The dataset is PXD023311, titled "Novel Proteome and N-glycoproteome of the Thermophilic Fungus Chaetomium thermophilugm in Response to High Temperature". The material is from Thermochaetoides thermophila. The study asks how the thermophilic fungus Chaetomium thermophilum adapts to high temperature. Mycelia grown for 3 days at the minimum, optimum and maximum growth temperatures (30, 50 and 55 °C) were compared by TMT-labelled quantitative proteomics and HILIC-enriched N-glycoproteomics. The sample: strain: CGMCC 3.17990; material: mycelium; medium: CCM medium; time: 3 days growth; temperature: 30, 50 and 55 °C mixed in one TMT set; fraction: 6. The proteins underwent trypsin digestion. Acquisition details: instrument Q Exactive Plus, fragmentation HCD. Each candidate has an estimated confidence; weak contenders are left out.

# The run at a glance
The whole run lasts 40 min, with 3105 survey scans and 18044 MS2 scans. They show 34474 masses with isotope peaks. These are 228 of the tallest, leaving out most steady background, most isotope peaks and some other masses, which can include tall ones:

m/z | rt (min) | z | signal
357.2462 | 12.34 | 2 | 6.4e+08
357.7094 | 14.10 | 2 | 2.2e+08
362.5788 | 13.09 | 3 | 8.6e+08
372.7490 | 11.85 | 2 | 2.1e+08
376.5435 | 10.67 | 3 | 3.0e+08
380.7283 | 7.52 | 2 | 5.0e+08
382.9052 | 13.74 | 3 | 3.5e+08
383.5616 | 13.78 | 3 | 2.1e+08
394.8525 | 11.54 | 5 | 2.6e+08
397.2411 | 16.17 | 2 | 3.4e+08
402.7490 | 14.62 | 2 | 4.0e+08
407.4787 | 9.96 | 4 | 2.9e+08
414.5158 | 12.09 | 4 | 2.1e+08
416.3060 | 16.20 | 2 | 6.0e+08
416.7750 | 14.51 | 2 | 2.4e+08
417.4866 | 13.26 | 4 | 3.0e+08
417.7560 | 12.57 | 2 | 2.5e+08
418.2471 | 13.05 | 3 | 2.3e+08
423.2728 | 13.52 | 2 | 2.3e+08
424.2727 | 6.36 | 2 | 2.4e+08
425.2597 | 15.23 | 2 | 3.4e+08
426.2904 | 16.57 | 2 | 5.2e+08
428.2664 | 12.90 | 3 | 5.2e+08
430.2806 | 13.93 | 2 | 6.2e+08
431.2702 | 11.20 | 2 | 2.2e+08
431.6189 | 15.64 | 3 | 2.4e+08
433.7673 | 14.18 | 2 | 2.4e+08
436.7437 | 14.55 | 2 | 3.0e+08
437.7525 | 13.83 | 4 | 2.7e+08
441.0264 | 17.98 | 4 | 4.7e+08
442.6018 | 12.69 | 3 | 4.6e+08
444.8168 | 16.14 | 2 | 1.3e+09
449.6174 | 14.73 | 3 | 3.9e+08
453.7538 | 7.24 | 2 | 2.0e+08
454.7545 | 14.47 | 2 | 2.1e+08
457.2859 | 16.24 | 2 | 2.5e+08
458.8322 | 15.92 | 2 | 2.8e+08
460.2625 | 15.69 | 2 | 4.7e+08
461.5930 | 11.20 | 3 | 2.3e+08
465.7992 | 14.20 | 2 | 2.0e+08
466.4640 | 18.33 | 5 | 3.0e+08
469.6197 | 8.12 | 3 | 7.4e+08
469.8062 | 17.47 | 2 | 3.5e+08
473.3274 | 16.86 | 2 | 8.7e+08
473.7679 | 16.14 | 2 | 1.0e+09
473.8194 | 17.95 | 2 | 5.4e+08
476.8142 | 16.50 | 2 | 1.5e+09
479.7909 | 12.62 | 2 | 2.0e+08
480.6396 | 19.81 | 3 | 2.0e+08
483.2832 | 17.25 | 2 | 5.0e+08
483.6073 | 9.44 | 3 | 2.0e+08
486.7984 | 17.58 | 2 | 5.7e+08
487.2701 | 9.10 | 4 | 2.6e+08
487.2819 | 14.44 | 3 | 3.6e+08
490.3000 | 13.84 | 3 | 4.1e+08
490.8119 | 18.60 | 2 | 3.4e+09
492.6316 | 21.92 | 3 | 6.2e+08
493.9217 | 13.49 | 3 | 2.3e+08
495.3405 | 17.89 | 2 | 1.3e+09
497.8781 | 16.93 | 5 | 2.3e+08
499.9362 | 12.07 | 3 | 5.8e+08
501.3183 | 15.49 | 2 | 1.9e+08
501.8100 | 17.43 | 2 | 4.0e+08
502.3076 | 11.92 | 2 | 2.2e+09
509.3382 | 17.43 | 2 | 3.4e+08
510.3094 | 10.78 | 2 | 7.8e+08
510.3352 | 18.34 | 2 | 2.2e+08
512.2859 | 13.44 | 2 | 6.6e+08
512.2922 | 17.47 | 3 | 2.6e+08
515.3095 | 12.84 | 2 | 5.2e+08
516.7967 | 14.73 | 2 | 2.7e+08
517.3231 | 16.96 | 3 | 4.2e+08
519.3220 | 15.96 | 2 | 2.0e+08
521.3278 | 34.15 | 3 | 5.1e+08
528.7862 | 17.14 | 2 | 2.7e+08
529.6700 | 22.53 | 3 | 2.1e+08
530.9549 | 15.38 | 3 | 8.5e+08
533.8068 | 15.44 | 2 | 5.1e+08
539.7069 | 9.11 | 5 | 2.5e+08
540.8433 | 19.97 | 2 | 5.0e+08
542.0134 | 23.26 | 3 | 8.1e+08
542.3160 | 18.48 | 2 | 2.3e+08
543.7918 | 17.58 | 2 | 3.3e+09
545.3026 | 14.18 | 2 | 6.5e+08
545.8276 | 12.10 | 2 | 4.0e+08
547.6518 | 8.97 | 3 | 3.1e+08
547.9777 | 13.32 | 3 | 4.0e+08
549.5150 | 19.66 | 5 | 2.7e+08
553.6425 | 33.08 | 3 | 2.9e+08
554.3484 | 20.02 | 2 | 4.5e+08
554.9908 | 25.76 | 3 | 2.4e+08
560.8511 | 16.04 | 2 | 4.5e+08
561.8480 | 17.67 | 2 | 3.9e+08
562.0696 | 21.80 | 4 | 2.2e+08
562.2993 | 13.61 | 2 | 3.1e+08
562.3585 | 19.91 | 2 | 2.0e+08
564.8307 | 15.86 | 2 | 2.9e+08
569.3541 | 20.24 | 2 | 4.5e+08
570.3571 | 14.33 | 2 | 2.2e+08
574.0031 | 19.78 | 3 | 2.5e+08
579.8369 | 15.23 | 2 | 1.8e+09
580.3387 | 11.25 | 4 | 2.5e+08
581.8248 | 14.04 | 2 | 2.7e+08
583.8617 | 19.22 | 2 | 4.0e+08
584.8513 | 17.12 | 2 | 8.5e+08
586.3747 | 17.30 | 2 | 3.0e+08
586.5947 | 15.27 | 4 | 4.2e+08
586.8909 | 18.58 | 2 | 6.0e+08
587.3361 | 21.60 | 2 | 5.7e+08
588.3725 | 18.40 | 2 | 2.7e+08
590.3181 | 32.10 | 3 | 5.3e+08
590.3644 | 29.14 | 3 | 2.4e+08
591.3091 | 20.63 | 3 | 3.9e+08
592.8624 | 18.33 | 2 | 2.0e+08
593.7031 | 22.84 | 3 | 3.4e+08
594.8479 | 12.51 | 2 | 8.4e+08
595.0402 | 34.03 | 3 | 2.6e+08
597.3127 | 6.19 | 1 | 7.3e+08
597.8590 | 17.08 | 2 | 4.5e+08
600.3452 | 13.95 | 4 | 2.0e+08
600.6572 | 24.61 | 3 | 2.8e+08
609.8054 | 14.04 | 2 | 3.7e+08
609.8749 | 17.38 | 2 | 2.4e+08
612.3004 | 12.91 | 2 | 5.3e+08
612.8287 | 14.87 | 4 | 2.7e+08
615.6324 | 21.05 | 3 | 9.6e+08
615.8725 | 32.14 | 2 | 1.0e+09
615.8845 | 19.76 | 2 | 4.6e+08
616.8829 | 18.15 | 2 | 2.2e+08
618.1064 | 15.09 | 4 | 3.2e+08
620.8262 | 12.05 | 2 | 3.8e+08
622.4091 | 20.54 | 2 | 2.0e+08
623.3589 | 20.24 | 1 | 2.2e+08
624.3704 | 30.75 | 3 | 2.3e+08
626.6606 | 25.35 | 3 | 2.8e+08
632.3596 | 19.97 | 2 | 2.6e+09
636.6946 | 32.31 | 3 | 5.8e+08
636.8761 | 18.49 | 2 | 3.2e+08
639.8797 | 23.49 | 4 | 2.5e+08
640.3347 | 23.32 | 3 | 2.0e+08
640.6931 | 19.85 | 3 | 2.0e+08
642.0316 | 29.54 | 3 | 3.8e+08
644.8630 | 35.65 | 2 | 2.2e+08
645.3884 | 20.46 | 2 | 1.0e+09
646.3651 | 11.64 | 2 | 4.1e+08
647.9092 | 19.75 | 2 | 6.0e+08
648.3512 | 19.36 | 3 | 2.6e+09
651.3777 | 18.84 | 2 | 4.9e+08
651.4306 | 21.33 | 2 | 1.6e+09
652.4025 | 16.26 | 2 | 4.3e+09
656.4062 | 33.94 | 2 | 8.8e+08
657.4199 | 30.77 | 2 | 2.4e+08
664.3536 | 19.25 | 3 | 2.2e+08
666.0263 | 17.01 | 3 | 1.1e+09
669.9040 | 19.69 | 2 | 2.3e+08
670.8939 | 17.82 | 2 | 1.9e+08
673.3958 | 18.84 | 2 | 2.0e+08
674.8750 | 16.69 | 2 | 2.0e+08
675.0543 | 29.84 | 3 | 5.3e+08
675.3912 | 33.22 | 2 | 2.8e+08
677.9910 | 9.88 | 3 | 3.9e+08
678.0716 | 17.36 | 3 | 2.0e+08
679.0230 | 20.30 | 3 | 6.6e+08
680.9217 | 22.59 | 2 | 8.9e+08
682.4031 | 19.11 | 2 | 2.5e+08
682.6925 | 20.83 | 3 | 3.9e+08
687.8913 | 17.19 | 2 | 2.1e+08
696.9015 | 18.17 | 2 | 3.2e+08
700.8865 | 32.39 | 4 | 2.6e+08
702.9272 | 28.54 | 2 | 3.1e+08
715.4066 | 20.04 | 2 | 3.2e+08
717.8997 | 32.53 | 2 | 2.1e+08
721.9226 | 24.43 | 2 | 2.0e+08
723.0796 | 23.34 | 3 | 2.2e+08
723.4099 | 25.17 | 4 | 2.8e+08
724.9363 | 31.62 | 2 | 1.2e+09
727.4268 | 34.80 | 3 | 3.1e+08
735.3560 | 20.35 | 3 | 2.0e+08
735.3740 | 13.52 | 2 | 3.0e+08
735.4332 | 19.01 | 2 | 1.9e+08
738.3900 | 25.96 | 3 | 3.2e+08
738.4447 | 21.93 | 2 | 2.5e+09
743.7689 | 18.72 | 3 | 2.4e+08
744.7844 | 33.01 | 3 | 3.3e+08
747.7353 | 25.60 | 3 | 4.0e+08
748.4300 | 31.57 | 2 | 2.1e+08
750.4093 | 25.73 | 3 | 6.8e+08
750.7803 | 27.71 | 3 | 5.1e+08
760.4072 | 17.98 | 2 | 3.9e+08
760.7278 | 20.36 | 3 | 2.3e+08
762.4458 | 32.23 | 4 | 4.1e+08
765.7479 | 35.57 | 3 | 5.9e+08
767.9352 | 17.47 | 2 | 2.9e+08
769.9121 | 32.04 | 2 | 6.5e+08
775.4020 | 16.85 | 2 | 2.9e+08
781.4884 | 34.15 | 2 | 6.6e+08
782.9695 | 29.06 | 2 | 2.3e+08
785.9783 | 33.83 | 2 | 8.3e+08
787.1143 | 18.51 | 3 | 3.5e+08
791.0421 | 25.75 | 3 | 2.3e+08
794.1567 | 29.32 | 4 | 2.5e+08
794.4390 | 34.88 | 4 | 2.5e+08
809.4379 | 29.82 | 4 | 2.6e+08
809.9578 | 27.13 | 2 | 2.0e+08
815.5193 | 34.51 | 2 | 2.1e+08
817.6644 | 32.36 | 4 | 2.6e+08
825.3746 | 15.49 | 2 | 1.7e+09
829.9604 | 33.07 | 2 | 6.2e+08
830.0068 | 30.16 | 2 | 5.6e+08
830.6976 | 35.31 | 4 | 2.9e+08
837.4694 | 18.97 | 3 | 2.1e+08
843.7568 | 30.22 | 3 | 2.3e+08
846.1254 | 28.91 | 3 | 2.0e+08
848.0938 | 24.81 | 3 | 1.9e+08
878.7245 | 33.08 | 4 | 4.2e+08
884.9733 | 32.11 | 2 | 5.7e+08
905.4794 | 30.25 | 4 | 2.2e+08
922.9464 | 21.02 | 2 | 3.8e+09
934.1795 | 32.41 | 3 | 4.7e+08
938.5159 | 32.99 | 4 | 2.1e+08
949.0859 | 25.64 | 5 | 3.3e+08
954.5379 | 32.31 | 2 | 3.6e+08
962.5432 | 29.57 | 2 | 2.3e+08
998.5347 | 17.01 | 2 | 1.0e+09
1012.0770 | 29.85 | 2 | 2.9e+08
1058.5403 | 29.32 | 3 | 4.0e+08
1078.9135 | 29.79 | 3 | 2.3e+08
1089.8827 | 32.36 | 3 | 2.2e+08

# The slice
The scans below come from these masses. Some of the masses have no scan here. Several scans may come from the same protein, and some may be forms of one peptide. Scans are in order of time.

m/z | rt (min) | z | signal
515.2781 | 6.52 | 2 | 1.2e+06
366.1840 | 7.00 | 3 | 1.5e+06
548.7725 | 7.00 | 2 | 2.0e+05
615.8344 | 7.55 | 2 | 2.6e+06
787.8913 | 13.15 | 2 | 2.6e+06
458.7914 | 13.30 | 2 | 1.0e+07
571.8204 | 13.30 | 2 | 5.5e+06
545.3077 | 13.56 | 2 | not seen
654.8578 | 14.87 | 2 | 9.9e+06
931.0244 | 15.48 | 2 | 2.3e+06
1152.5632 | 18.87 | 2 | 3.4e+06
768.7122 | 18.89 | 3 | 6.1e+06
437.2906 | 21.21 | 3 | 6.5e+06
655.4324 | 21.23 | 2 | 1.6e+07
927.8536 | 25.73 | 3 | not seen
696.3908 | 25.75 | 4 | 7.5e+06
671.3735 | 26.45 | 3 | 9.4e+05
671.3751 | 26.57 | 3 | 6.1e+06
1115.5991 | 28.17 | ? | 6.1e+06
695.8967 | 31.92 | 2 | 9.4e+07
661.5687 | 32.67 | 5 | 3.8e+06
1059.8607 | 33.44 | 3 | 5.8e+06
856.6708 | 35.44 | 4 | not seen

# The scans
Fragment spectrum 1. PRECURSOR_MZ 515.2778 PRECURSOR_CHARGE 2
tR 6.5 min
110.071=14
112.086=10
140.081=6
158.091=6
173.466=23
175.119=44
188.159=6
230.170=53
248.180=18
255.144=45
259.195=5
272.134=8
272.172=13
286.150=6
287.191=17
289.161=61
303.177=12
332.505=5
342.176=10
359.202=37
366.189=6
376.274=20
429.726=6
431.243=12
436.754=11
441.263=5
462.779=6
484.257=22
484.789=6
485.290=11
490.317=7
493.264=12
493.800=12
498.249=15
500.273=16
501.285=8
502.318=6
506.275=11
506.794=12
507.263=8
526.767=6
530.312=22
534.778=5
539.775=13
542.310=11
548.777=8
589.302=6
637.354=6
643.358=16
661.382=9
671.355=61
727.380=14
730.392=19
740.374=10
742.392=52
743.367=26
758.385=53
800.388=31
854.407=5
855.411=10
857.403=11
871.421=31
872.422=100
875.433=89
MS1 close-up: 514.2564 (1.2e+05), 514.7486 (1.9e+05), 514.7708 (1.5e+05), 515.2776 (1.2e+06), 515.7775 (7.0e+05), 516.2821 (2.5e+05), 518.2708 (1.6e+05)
Shortlist:
1) (tmt)-GPGTESPR [0.85]
Annotated peaks:
R-NH3 immonium	112.086
y1-NH3	158.091
y1	175.119
cleaved tag	230.170
y2-NH3	255.144
a1	259.195
y2	272.172
b1	287.191
y3-NH3	342.176
y3	359.202
b3	441.263
precursor-H2O++	506.275
b4	542.310
a5	643.358
b5	671.355
a6	730.392
b6-H2O	740.374
y7	743.367
b6	758.385

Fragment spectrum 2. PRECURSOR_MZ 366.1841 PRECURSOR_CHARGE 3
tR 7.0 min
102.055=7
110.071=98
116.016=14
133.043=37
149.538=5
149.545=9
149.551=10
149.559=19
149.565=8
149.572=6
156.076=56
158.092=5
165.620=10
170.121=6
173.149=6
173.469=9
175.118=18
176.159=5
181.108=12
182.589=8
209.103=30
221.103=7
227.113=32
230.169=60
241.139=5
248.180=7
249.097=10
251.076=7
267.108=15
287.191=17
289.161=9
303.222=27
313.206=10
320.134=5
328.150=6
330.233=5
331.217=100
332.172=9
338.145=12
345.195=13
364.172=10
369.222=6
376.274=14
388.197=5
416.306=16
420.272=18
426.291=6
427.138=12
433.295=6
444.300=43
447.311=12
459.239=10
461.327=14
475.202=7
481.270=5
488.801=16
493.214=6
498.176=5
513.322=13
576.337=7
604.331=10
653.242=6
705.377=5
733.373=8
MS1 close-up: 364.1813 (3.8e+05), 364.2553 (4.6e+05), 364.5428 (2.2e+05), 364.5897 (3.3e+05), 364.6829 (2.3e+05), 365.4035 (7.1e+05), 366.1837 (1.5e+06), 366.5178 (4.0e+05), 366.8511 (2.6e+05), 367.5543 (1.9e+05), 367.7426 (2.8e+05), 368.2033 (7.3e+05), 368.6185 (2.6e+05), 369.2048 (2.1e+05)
Shortlist:
1) (tmt)-TLC(cam)EHAH [0.99]
Annotated peaks:
E immonium	102.055
H immonium	110.071
C(cam) immonium	133.043
y1	156.076
y3++	182.589
y2-H2O	209.103
y2	227.113
cleaved tag	230.169
int(EH-H2O)	249.097
int(EH)	267.108
a1	303.222
int(EHA-H2O)	320.134
b1	331.217
int(EHA)	338.145
y3	364.172
a2	416.306
b2-H2O	426.291
int(C(cam)EH)	427.138
b2	444.300
y4-H2O	475.202
y4	493.214
int(C(cam)EHA)	498.176
a3	576.337
b3	604.331
y5	653.242
a4	705.377
b4	733.373

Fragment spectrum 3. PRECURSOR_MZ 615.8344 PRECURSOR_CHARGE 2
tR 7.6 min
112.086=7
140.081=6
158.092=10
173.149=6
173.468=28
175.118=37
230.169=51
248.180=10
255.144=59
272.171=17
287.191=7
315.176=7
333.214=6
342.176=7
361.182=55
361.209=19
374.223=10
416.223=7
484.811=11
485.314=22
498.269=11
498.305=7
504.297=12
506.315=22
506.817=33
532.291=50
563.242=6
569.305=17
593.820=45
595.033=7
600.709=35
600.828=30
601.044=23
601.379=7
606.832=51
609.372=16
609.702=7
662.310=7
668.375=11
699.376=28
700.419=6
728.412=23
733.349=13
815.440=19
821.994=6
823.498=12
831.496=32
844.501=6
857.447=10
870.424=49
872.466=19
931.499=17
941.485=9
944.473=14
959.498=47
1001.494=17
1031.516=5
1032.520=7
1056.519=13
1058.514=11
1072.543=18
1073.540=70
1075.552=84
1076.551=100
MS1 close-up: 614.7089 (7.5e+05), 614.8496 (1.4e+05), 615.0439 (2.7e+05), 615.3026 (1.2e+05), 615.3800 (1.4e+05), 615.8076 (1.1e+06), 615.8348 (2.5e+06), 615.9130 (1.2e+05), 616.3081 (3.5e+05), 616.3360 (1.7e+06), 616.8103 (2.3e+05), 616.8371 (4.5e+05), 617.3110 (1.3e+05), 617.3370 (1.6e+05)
Shortlist:
1) (tmt)-GSGTPVSGSPR [0.99]
Annotated peaks:
R-NH3 immonium	112.086
y1-NH3	158.092
y1	175.118
cleaved tag	230.169
y2-NH3	255.144
y2	272.171
b1	287.191
y3-NH3	342.176
b2	374.223
y4	416.223
a4	504.297
b4	532.291
precursor-H2O++	606.832
y7	699.376
a6	700.419
b6	728.412
b7	815.440
y9	857.447
b8	872.466
a9	931.499
b9-H2O	941.485
y10	944.473
b9	959.498

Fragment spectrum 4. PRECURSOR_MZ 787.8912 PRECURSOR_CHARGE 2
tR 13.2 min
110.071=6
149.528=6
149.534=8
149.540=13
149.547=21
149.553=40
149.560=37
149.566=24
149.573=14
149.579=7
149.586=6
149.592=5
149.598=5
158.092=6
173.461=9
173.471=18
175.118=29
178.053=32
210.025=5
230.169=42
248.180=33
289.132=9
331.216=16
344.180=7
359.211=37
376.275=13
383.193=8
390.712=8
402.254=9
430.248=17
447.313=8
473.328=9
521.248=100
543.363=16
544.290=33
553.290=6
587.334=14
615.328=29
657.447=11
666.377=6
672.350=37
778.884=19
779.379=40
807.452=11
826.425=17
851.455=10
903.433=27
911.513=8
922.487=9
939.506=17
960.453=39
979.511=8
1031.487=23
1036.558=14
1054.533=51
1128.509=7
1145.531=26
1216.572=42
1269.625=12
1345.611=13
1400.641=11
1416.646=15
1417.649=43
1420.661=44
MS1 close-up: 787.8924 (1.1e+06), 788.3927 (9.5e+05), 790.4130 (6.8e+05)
Shortlist:
1) (tmt)-EANAGPGLDSQMR [0.99]
Annotated peaks:
y1-NH3	158.092
y1	175.118
cleaved tag	230.169
y2-NH3	289.132
a1	331.216
b1	359.211
int(PGLD)	383.193
a2	402.254
b2	430.248
y4	521.248
b3	544.290
a4	587.334
b4	615.328
b5	672.350
precursor-H2O++	778.884
precursor-NH3++	779.379
b7	826.425
y8	903.433
a8	911.513
b8-NH3	922.487
b8	939.506
y9	960.453
y10	1031.487
b9	1054.533
y11-NH3	1128.509
y11	1145.531
y12	1216.572
b11	1269.625

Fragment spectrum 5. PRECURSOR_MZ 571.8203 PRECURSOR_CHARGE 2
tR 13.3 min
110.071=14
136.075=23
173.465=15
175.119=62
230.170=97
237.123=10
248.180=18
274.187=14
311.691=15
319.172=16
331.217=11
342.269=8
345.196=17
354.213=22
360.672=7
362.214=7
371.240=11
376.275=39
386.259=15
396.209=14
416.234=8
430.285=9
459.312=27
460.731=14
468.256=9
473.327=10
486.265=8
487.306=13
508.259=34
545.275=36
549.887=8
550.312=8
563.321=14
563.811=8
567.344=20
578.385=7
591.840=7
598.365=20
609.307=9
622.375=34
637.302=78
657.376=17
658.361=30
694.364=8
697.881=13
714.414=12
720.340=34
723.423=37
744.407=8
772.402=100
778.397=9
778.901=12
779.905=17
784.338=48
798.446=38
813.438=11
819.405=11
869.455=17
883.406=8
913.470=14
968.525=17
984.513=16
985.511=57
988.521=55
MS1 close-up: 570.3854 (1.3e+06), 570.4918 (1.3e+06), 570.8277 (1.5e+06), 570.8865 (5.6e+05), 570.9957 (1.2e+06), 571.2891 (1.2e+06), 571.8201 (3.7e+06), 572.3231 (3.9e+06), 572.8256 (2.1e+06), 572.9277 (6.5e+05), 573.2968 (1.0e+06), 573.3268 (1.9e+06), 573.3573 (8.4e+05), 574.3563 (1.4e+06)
Shortlist:
1) (tmt)-DAELNPVR [0.99]
Annotated peaks:
y1	175.119
cleaved tag	230.170
y2	274.187
b1	345.196
y3-NH3	354.213
y3	371.240
b2	416.234
y4-NH3	468.256
b3	545.275
y5	598.365
b4	658.361
a5	744.407
b5	772.402
y7	798.446
b6	869.455
b7	968.525

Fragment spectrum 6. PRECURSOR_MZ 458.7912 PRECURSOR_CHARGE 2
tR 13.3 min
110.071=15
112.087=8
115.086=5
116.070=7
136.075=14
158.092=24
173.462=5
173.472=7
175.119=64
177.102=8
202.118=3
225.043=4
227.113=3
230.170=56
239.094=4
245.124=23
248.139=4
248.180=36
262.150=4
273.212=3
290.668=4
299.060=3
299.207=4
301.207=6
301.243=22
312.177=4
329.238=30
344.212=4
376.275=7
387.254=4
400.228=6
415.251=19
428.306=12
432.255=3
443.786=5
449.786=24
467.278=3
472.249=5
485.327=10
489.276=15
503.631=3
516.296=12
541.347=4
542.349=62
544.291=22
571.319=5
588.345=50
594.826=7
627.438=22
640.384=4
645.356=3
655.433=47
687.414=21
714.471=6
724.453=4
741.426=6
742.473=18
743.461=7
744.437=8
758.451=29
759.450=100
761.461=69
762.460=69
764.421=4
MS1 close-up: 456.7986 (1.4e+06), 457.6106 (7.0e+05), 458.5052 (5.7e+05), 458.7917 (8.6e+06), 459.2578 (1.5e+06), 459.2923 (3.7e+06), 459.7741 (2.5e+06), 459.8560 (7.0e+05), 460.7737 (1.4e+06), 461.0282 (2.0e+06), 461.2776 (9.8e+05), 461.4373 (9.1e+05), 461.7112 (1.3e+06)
Shortlist:
1) (tmt)-VVGGLSR [0.99]
Annotated peaks:
R-NH3 immonium	112.087
y1-NH3	158.092
y1	175.119
cleaved tag	230.170
y2-NH3	245.124
y2	262.150
a1	301.243
b1	329.238
b2	428.306
y4	432.255
precursor-H2O++	449.786
y5-NH3	472.249
b3	485.327
y5	489.276
b4	542.349
y6-NH3	571.319
y6	588.345
a5	627.438
b5	655.433
b6-H2O	724.453

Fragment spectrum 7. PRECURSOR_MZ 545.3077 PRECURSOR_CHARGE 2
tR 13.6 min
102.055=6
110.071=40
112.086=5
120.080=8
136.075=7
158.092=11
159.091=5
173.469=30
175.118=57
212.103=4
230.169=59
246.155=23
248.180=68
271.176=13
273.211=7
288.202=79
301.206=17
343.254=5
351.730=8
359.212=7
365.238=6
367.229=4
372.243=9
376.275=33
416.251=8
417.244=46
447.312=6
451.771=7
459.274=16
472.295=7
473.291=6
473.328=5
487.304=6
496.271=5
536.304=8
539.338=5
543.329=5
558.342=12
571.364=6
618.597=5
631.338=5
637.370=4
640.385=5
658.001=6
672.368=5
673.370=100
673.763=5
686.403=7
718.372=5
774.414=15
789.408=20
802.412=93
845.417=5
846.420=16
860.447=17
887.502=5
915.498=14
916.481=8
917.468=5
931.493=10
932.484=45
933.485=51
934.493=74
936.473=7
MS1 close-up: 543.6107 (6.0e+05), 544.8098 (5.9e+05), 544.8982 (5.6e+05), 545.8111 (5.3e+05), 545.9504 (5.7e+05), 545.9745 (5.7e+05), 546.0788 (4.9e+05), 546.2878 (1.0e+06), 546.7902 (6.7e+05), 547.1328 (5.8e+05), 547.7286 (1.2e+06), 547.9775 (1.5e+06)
Shortlist:
1) (tmt)-AASVDELR [0.99]
Annotated peaks:
E immonium	102.055
R-NH3 immonium	112.086
y1-NH3	158.092
y1	175.118
cleaved tag	230.169
y2-NH3	271.176
a1	273.211
y2	288.202
b1	301.206
b2	372.243
y3	417.244
b3	459.274
precursor-H2O++	536.304
b4	558.342
y5	631.338
b5	673.370
y6	718.372
a6	774.414
y7	789.408
b6	802.412
a7	887.502
b7	915.498

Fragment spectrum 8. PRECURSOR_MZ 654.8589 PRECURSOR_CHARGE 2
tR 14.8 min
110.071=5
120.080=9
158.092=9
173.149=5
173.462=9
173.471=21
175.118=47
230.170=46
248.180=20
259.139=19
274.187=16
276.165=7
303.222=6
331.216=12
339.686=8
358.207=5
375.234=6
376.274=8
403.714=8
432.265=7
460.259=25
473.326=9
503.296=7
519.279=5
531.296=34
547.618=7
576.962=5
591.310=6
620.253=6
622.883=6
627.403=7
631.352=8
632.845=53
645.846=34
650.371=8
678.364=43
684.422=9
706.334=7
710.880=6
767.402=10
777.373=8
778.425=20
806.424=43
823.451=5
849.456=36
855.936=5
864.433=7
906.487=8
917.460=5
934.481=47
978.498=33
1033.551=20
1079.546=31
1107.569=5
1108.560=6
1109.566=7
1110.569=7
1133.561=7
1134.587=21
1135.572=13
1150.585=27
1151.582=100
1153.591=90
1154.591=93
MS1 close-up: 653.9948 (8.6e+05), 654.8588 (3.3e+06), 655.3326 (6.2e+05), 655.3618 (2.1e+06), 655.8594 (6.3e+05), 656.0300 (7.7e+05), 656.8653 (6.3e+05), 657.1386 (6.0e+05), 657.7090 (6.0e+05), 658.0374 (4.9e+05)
Shortlist:
1) (tmt)-TEAFQQVTR [0.99]
Annotated peaks:
F immonium	120.080
y1-NH3	158.092
y1	175.118
cleaved tag	230.170
y2-NH3	259.139
y2	276.165
a1	303.222
b1	331.216
y3-NH3	358.207
y3	375.234
a2	432.265
b2	460.259
y4	503.296
b3	531.296
y5	631.352
precursor-H2O++	645.846
a4	650.371
b4	678.364
y6	778.425
b5	806.424
y7	849.456
a6	906.487
b6-NH3	917.460
b6	934.481
y8	978.498
b7	1033.551
b8	1134.587

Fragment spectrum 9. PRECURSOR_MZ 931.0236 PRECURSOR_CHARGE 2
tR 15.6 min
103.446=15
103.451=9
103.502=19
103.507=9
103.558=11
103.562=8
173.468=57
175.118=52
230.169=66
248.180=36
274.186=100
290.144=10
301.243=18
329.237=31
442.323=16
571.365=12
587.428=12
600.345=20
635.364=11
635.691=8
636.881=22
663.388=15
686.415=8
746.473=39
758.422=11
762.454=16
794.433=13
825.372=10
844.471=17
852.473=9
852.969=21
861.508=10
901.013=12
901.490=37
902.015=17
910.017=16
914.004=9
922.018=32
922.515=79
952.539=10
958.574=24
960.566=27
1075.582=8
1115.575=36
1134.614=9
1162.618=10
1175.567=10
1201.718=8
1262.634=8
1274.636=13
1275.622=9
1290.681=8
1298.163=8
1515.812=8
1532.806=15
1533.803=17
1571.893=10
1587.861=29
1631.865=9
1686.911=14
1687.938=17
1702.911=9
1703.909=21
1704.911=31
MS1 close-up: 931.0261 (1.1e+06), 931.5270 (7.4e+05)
Shortlist:
1) (tmt)-VLEQSDVDK(tmt)DVR [0.99]
Annotated peaks:
y1	175.118
cleaved tag	230.169
y2	274.186
a1	301.243
b1	329.237
b2	442.323
b3	571.365
y4	746.473
b10++	794.433
y5-NH3	844.471
y5	861.508
b6	901.490
precursor-H2O++	922.018
precursor-NH3++	922.515
y6	960.566
y7	1075.582
b8	1115.575
y8	1162.618
y9	1290.681
y11	1532.806
y11 iso1	1533.803
b10	1587.861
b11	1686.911

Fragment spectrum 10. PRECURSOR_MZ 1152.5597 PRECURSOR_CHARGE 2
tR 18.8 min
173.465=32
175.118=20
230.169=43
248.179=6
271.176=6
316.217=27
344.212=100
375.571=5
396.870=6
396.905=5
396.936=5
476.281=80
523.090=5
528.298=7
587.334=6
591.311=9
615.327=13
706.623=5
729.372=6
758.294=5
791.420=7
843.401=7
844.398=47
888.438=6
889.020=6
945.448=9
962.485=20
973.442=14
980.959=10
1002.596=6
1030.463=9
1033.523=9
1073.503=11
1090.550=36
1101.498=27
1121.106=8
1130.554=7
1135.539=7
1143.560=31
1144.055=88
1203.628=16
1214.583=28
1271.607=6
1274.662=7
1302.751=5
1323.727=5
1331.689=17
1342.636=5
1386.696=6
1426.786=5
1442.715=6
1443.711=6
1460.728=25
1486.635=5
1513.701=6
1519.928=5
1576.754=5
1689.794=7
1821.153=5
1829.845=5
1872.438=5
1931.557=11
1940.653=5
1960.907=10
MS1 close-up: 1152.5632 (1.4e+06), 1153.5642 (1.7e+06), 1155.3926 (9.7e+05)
Shortlist:
1) (tmt)-NPSSNDEGALGAGNSIDSTLR [0.99]
Annotated peaks:
y1	175.118
cleaved tag	230.169
y2-NH3	271.176
a1	316.217
b1	344.212
y4	476.281
b3	528.298
a4	587.334
y5	591.311
b4	615.327
b5	729.372
y7	791.420
b6	844.398
y8-NH3	888.438
y9-NH3	945.448
y9	962.485
b7	973.442
y20++	980.959
b8	1030.463
y10	1033.523
a9	1073.503
y11	1090.550
b9	1101.498
precursor-H2O++	1143.560
precursor-NH3++	1144.055
y12	1203.628
b10	1214.583
b11	1271.607
y13	1274.662
y14	1331.689
b12	1342.636
y15-H2O	1442.715
y15-NH3	1443.711
y15	1460.728
b14	1513.701
y17	1689.794
y20	1960.907

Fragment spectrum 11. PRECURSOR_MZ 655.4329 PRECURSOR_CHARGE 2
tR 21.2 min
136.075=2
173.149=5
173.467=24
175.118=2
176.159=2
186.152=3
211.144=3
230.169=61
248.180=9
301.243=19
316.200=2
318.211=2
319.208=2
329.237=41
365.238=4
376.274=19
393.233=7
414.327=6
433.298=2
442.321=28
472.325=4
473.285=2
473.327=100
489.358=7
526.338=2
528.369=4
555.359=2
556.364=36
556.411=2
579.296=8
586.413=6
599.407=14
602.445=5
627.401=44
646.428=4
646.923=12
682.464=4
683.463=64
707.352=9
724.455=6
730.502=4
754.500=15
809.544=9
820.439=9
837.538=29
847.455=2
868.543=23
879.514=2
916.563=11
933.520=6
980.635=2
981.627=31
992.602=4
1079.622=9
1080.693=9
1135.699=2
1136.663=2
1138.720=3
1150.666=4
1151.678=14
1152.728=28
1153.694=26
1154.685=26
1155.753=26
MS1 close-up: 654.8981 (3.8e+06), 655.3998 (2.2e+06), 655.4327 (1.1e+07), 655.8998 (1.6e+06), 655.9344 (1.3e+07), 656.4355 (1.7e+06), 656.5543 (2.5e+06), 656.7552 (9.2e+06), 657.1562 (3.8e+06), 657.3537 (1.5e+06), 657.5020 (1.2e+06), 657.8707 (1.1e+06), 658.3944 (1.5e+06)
Shortlist:
1) (tmt)-VINAPLPK(tmt) [0.99]
Annotated peaks:
int(PL)	211.144
cleaved tag	230.169
a1	301.243
b1	329.237
y1	376.274
a2	414.327
b2	442.321
y2	473.327
a3	528.369
b3	556.364
y3	586.413
a4	599.407
b4	627.401
precursor-H2O++	646.428
precursor-NH3++	646.923
y4	683.463
b5	724.455
y5	754.500
a6	809.544
b6	837.538
y6	868.543
y7	981.627
Further peaks fit a co-eluting peptide: (tmt)-YGEQLLK(tmt) (2+, m/z 654.90): y2 489.358, b3 579.296, y3 602.445, b4 707.352, y4 730.502, b5 820.439, y6 916.563, b6 933.520

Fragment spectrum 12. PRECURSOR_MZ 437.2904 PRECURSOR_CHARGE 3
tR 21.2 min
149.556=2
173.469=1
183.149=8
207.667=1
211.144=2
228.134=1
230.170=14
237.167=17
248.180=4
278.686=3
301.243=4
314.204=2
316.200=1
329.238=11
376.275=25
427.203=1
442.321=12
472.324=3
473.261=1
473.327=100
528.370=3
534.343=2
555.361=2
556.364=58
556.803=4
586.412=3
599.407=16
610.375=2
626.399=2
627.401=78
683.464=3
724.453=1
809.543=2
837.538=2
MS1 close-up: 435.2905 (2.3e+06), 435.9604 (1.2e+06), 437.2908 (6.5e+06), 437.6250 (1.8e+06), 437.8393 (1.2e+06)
Same neutral mass as scan 11, in a different charge state and at about the same time. The peaks in common include that scan's b3, b4, b5, b6, y1, y2, y3 and y4.
Shortlist:
1) (tmt)-VINAPLPK(tmt) [0.99]
Annotated peaks:
int(PL-CO)	183.149
int(PL)	211.144
int(IN)	228.134
cleaved tag	230.170
y2++	237.167
a1	301.243
b1	329.238
y1	376.275
b2	442.321
y2	473.327
a3	528.370
b3	556.364
y3	586.412
a4	599.407
b4-NH3	610.375
b4	627.401
y4	683.464
b5	724.453
a6	809.543
b6	837.538

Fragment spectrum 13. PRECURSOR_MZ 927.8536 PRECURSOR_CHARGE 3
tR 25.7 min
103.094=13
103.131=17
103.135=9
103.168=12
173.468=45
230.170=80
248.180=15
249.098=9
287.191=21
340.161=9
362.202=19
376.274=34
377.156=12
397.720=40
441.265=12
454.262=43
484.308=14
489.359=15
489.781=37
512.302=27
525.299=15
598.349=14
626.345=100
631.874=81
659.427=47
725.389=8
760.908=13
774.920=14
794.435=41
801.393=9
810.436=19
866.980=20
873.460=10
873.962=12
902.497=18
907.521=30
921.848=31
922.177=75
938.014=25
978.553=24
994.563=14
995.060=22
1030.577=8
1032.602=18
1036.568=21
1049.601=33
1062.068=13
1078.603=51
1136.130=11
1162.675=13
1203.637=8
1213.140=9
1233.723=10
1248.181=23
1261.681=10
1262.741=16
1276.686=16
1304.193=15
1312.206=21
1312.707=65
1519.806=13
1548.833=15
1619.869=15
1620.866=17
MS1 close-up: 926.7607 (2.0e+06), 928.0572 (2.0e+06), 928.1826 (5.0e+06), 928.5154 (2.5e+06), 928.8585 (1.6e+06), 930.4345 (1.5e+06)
Shortlist:
1) (tmt)-GPGANPALAALAGNDNVSFRPSVK(tmt) [0.99]
Annotated peaks:
cleaved tag	230.170
b1	287.191
int(PGAN)	340.161
y1	376.274
b3	441.265
a4	484.308
b4	512.302
a5	598.349
b5	626.345
y9++	631.874
y4	659.427
y12++	774.920
b7	794.435
y13++	810.436
y14++	866.980
y15++	902.497
b8	907.521
precursor-H2O+++	921.848
precursor-NH3+++	922.177
y16++	938.014
b9	978.553
y17++	994.563
y17++ iso1	995.060
y7-NH3	1032.602
b10	1049.601
b20++	1062.068
y19++	1078.603
b11	1162.675
b23++	1203.637
b12	1233.723
y23++	1248.181
y9	1262.741
b15	1519.806
y12	1548.833
y13	1619.869
y13 iso1	1620.866

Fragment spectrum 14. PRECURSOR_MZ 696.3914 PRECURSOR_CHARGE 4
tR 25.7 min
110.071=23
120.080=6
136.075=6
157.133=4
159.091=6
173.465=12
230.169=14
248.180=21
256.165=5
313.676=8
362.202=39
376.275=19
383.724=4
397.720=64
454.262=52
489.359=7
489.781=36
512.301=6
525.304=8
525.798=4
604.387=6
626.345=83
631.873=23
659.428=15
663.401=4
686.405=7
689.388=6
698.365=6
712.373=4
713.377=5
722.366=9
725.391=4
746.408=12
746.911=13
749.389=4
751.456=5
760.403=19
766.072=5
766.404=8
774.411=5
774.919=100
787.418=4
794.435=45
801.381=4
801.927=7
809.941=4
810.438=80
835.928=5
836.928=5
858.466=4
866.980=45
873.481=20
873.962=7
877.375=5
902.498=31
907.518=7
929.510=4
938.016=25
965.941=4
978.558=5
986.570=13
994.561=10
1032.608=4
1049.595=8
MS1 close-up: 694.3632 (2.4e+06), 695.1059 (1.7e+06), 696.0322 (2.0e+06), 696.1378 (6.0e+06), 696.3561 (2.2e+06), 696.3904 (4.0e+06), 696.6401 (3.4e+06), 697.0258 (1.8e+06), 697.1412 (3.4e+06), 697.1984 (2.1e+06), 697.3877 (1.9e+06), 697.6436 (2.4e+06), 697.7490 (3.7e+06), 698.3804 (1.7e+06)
Shortlist:
1) (tmt)-GPGANPALAALAGNDNVSFRPSVK(tmt) as its M+1 isotope [0.99]
Annotated peaks:
F immonium	120.080
cleaved tag	230.169
int(ALA)	256.165
y1	376.275
b4	512.301
b5	626.345
y9++	631.873
y4	659.428
y10++	689.388
y11++	746.408
y11++ iso1	746.911
y12-NH3++	766.404
y12++	774.919
b7	794.435
y13-NH3++	801.927
y13++	810.438
y14-NH3++	858.466
y14++	866.980
y15++	902.498
b8	907.518
y16-NH3++	929.510
y16++	938.016
b9	978.558
y17++	994.561
y7-NH3	1032.608
b10	1049.595

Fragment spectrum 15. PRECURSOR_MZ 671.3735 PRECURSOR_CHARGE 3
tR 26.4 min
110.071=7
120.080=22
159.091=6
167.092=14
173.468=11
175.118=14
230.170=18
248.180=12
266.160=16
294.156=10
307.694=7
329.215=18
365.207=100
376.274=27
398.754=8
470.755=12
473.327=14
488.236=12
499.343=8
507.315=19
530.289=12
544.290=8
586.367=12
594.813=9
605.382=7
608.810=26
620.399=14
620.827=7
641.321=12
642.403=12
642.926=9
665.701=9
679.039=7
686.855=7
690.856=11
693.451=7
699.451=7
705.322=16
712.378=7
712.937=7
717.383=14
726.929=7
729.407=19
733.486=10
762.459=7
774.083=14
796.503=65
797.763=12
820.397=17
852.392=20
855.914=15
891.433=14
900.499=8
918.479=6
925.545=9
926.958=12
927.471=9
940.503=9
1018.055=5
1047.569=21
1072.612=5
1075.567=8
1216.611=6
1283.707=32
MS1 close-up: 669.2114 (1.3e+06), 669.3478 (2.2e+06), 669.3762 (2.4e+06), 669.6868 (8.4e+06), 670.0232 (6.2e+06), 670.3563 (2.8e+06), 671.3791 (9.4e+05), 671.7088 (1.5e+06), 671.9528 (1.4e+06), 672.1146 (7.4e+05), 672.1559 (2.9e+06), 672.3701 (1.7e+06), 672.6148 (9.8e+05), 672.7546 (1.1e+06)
Shortlist:
1) (tmt)-RVEDPNFEPLGQLIR [0.99]
Annotated peaks:
F immonium	120.080
y1	175.118
cleaved tag	230.170
b3++	307.694
b4++	365.207
y7++	398.754
b6++	470.755
b7++	544.290
y5	586.367
b8++	608.810
precursor-NH3+++	665.701
y6	699.451
b4-NH3	712.378
b4	729.407
y7	796.503
y8	925.545
b6	940.503
y9	1072.612
b8	1216.611
y11	1283.707

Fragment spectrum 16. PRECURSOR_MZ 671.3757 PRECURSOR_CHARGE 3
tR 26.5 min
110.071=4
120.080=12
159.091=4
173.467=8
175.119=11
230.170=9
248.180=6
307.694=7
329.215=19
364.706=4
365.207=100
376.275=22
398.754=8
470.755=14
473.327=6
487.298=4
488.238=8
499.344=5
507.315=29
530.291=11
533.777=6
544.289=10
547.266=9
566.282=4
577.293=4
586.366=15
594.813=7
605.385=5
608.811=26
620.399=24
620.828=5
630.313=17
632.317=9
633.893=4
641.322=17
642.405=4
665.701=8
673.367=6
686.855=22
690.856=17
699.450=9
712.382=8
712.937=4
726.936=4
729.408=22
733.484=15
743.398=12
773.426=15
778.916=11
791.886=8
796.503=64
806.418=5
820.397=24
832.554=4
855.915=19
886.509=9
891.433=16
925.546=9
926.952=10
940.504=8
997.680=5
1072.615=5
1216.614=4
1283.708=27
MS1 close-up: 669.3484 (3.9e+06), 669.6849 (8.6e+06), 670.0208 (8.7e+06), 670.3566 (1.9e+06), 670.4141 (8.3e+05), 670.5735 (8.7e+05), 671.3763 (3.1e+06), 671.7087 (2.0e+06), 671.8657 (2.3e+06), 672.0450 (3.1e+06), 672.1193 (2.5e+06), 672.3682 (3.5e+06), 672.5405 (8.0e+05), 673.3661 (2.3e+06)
The same precursor as scan 15 and at about the same time. Shared peaks include scan 15's y1, y5, y6, y7, y7++, y8, y9 and y11.
Shortlist:
1) (tmt)-RVEDPNFEPLGQLIR [0.99]
Annotated peaks:
F immonium	120.080
y1	175.119
cleaved tag	230.170
b3++	307.694
b4++	365.207
y7++	398.754
b6++	470.755
b7++	544.289
y5	586.366
b8++	608.811
precursor-NH3+++	665.701
y6	699.450
b4-NH3	712.382
b4	729.408
y7	796.503
b12++	806.418
y8	925.546
b6	940.504
y9	1072.615
b8	1216.614
y11	1283.708

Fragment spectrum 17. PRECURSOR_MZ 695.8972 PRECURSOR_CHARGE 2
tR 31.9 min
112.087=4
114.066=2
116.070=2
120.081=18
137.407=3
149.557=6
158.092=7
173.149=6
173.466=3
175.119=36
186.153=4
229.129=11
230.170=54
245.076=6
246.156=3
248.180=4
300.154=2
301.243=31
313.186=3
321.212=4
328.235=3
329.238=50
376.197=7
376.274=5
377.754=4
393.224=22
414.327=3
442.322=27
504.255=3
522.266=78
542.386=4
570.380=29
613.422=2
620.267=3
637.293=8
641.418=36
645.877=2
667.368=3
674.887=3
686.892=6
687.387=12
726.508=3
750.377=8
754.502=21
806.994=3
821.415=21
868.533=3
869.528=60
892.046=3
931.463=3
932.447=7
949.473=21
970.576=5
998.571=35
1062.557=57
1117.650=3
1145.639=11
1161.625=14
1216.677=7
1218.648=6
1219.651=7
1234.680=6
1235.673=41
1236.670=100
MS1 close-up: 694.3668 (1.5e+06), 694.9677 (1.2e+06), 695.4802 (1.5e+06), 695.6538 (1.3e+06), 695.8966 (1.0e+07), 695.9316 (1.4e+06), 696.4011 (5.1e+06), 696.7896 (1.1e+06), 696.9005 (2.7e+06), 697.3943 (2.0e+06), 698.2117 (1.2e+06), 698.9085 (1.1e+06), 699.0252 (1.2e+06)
Shortlist:
1) (tmt)-VLQAIDEFAR [0.99]
Annotated peaks:
R-NH3 immonium	112.087
F immonium	120.081
y1-NH3	158.092
y1	175.119
y2-NH3	229.129
cleaved tag	230.170
int(DE)	245.076
y2	246.156
int(AID)	300.154
a1	301.243
int(LQA)	313.186
b1	329.238
y3-NH3	376.197
y3	393.224
a2	414.327
b2	442.322
y4-H2O	504.255
y4	522.266
a3	542.386
b3	570.380
a4	613.422
y5-NH3	620.267
y5	637.293
b4	641.418
precursor-H2O++	686.892
precursor-NH3++	687.387
a5	726.508
y6	750.377
b5	754.502
y7	821.415
b6	869.528
y8-H2O	931.463
y8-NH3	932.447
y8	949.473
a7	970.576
b7	998.571
y9	1062.557
a8	1117.650
b8	1145.639
b9	1216.677

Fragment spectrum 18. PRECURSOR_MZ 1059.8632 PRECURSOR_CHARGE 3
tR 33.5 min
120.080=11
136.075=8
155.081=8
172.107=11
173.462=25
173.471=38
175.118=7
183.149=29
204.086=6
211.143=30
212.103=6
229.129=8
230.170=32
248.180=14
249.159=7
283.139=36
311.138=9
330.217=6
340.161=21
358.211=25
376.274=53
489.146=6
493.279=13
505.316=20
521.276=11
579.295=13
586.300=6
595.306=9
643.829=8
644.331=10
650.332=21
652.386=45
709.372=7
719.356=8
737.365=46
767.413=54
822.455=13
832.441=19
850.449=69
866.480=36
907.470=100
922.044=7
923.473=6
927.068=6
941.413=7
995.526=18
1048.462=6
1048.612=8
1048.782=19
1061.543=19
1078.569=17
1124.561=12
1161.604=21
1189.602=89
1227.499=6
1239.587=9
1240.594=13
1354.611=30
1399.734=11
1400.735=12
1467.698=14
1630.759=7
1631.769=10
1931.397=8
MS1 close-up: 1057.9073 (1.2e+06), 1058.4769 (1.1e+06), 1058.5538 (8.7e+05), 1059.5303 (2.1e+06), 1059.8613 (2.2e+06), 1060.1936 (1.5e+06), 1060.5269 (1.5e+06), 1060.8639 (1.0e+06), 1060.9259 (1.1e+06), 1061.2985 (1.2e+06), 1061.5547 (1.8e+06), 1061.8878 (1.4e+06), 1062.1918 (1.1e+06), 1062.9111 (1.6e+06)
Shortlist:
1) (tmt)-YGEASLGPGQPLFYIDDEEVDFEK(tmt) as its M+1 isotope [0.99]
Annotated peaks:
F immonium	120.080
Y immonium	136.075
int(GP)	155.081
int(PL-CO)	183.149
int(PL)	211.143
int(GPG)	212.103
cleaved tag	230.170
int(PGQ)	283.139
int(FY)	311.138
int(GPGQ)	340.161
int(PLF)	358.211
y1	376.274
int(DDEE)	489.146
y2	505.316
int(PLFY)	521.276
b3	579.295
b4	650.332
y3	652.386
a5	709.372
b5-H2O	719.356
b5	737.365
y4	767.413
a6	822.455
b6-H2O	832.441
b6	850.449
y5	866.480
b7	907.470
y6	995.526
b9	1061.543
y7	1124.561
a10	1161.604
b10	1189.602
y8	1239.587
y8 iso1	1240.594
y9	1354.611
b12	1399.734
b12 iso1	1400.735
y10	1467.698
y11	1630.759
y11 iso1	1631.769

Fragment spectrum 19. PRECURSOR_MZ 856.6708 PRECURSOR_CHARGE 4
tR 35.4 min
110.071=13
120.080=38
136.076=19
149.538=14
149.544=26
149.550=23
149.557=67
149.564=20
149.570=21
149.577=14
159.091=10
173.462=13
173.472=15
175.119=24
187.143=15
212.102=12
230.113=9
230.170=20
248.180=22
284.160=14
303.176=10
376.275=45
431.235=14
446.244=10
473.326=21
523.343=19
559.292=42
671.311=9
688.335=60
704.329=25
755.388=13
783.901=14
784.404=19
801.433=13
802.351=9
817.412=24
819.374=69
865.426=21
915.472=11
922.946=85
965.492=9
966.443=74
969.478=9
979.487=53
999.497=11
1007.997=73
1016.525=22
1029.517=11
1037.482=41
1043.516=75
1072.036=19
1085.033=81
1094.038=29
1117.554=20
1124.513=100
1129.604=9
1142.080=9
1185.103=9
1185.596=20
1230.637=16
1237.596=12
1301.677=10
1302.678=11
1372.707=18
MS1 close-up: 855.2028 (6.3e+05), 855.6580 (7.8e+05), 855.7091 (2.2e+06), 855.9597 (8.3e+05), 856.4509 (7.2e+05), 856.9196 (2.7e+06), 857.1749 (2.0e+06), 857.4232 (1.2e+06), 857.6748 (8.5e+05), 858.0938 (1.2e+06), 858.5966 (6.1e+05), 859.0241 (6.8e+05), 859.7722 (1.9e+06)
Shortlist:
1) (tmt)-TDEEITQALAAHGYDLGATISAFMEQQQR [0.99]
Annotated peaks:
H immonium	110.071
F immonium	120.080
Y immonium	136.076
y1	175.119
int(TQ-H2O)	212.102
int(TQ)	230.113
cleaved tag	230.170
y2	303.176
y3	431.235
b2	446.244
y4	559.292
y5-NH3	671.311
y5	688.335
b4	704.329
b12++	755.388
b13++	783.901
b13++ iso1	784.404
y6-NH3	802.351
b5	817.412
y6	819.374
b14++	865.426
b15++	922.946
y7	966.443
b16++	979.487
b17++	1007.997
y8	1037.482
b18++	1043.516
b19-H2O++	1085.033
b19++	1094.038
b8	1117.554
y9	1124.513
b9	1230.637
y10	1237.596
b10	1301.677
b10 iso1	1302.678
b11	1372.707

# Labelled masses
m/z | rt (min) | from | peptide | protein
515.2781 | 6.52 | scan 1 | (tmt)-GPGTESPR | -
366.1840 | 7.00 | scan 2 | (tmt)-TLC(cam)EHAH | Uncharacterized protein (G0S1G7)
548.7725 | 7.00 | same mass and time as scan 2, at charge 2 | (tmt)-TLC(cam)EHAH | Uncharacterized protein (G0S1G7)
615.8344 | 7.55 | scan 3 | (tmt)-GSGTPVSGSPR | Uncharacterized protein (G0SGQ9)
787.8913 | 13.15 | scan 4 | (tmt)-EANAGPGLDSQMR | Glycogen debranching enzyme (G0SC60)
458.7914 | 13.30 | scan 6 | (tmt)-VVGGLSR | Uncharacterized protein (G0S1G7)
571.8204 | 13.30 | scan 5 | (tmt)-DAELNPVR | Uncharacterized protein (G0S1G7)
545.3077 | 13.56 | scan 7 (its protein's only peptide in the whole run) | (tmt)-AASVDELR | Putative GTPase activating protein (G0S059) (rests on one peptide)
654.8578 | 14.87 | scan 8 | (tmt)-TEAFQQVTR | Glycogen debranching enzyme (G0SC60)
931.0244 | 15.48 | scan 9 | (tmt)-VLEQSDVDK(tmt)DVR | Uncharacterized protein (G0S1G7)
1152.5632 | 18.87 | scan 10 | (tmt)-NPSSNDEGALGAGNSIDSTLR | TBP-associated factor 6 (G0S770)
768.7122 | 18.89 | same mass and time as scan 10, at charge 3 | (tmt)-NPSSNDEGALGAGNSIDSTLR | TBP-associated factor 6 (G0S770)
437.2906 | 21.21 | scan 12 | (tmt)-VINAPLPK(tmt) | TBP-associated factor 6 (G0S770)
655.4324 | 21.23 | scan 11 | (tmt)-VINAPLPK(tmt) | TBP-associated factor 6 (G0S770)
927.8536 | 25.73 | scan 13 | (tmt)-GPGANPALAALAGNDNVSFRPSVK(tmt) | TBP-associated factor 6 (G0S770)
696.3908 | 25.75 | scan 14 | (tmt)-GPGANPALAALAGNDNVSFRPSVK(tmt) as its M+1 isotope | TBP-associated factor 6 (G0S770)
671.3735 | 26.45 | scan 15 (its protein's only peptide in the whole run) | (tmt)-RVEDPNFEPLGQLIR | GYF domain-containing protein (G0SG34) (rests on one peptide)
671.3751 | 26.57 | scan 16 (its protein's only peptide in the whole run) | (tmt)-RVEDPNFEPLGQLIR | GYF domain-containing protein (G0SG34) (rests on one peptide)
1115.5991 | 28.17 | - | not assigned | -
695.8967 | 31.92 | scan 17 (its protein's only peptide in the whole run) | (tmt)-VLQAIDEFAR | catechol O-methyltransferase (G0S7X6) (rests on one peptide)
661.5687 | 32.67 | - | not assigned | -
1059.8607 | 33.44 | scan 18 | (tmt)-YGEASLGPGQPLFYIDDEEVDFEK(tmt) as its M+1 isotope | TBP-associated factor 6 (G0S770)
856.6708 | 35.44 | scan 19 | (tmt)-TDEEITQALAAHGYDLGATISAFMEQQQR | Uncharacterized protein (G0SGQ9)

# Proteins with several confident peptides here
- Scans 2, 5, 6 and 9: 4 peptides of Uncharacterized protein (CTHT_0013540, G0S1G7, Chaetomium thermophilum). These scans cover residues 670-676, 800-807, 864-870 and 983-994 of its 1012 residues.
- Scans 3 and 19: 2 peptides of Uncharacterized protein (CTHT_0067230, G0SGQ9, Chaetomium thermophilum). These scans cover residues 82-92 and 240-268 of its 822 residues.
- Scans 4 and 8: 2 peptides of Glycogen debranching enzyme (CTHT_0056040, G0SC60, Chaetomium thermophilum). These scans cover residues 1228-1240 and 1491-1499 of its 1567 residues.
- Scans 10, 11, 12, 13, 14 and 18: 4 peptides of TBP-associated factor 6 (CTHT_0027640, G0S770, Chaetomium thermophilum). These scans cover residues 90-121, 160-183 and 293-313 of its 480 residues.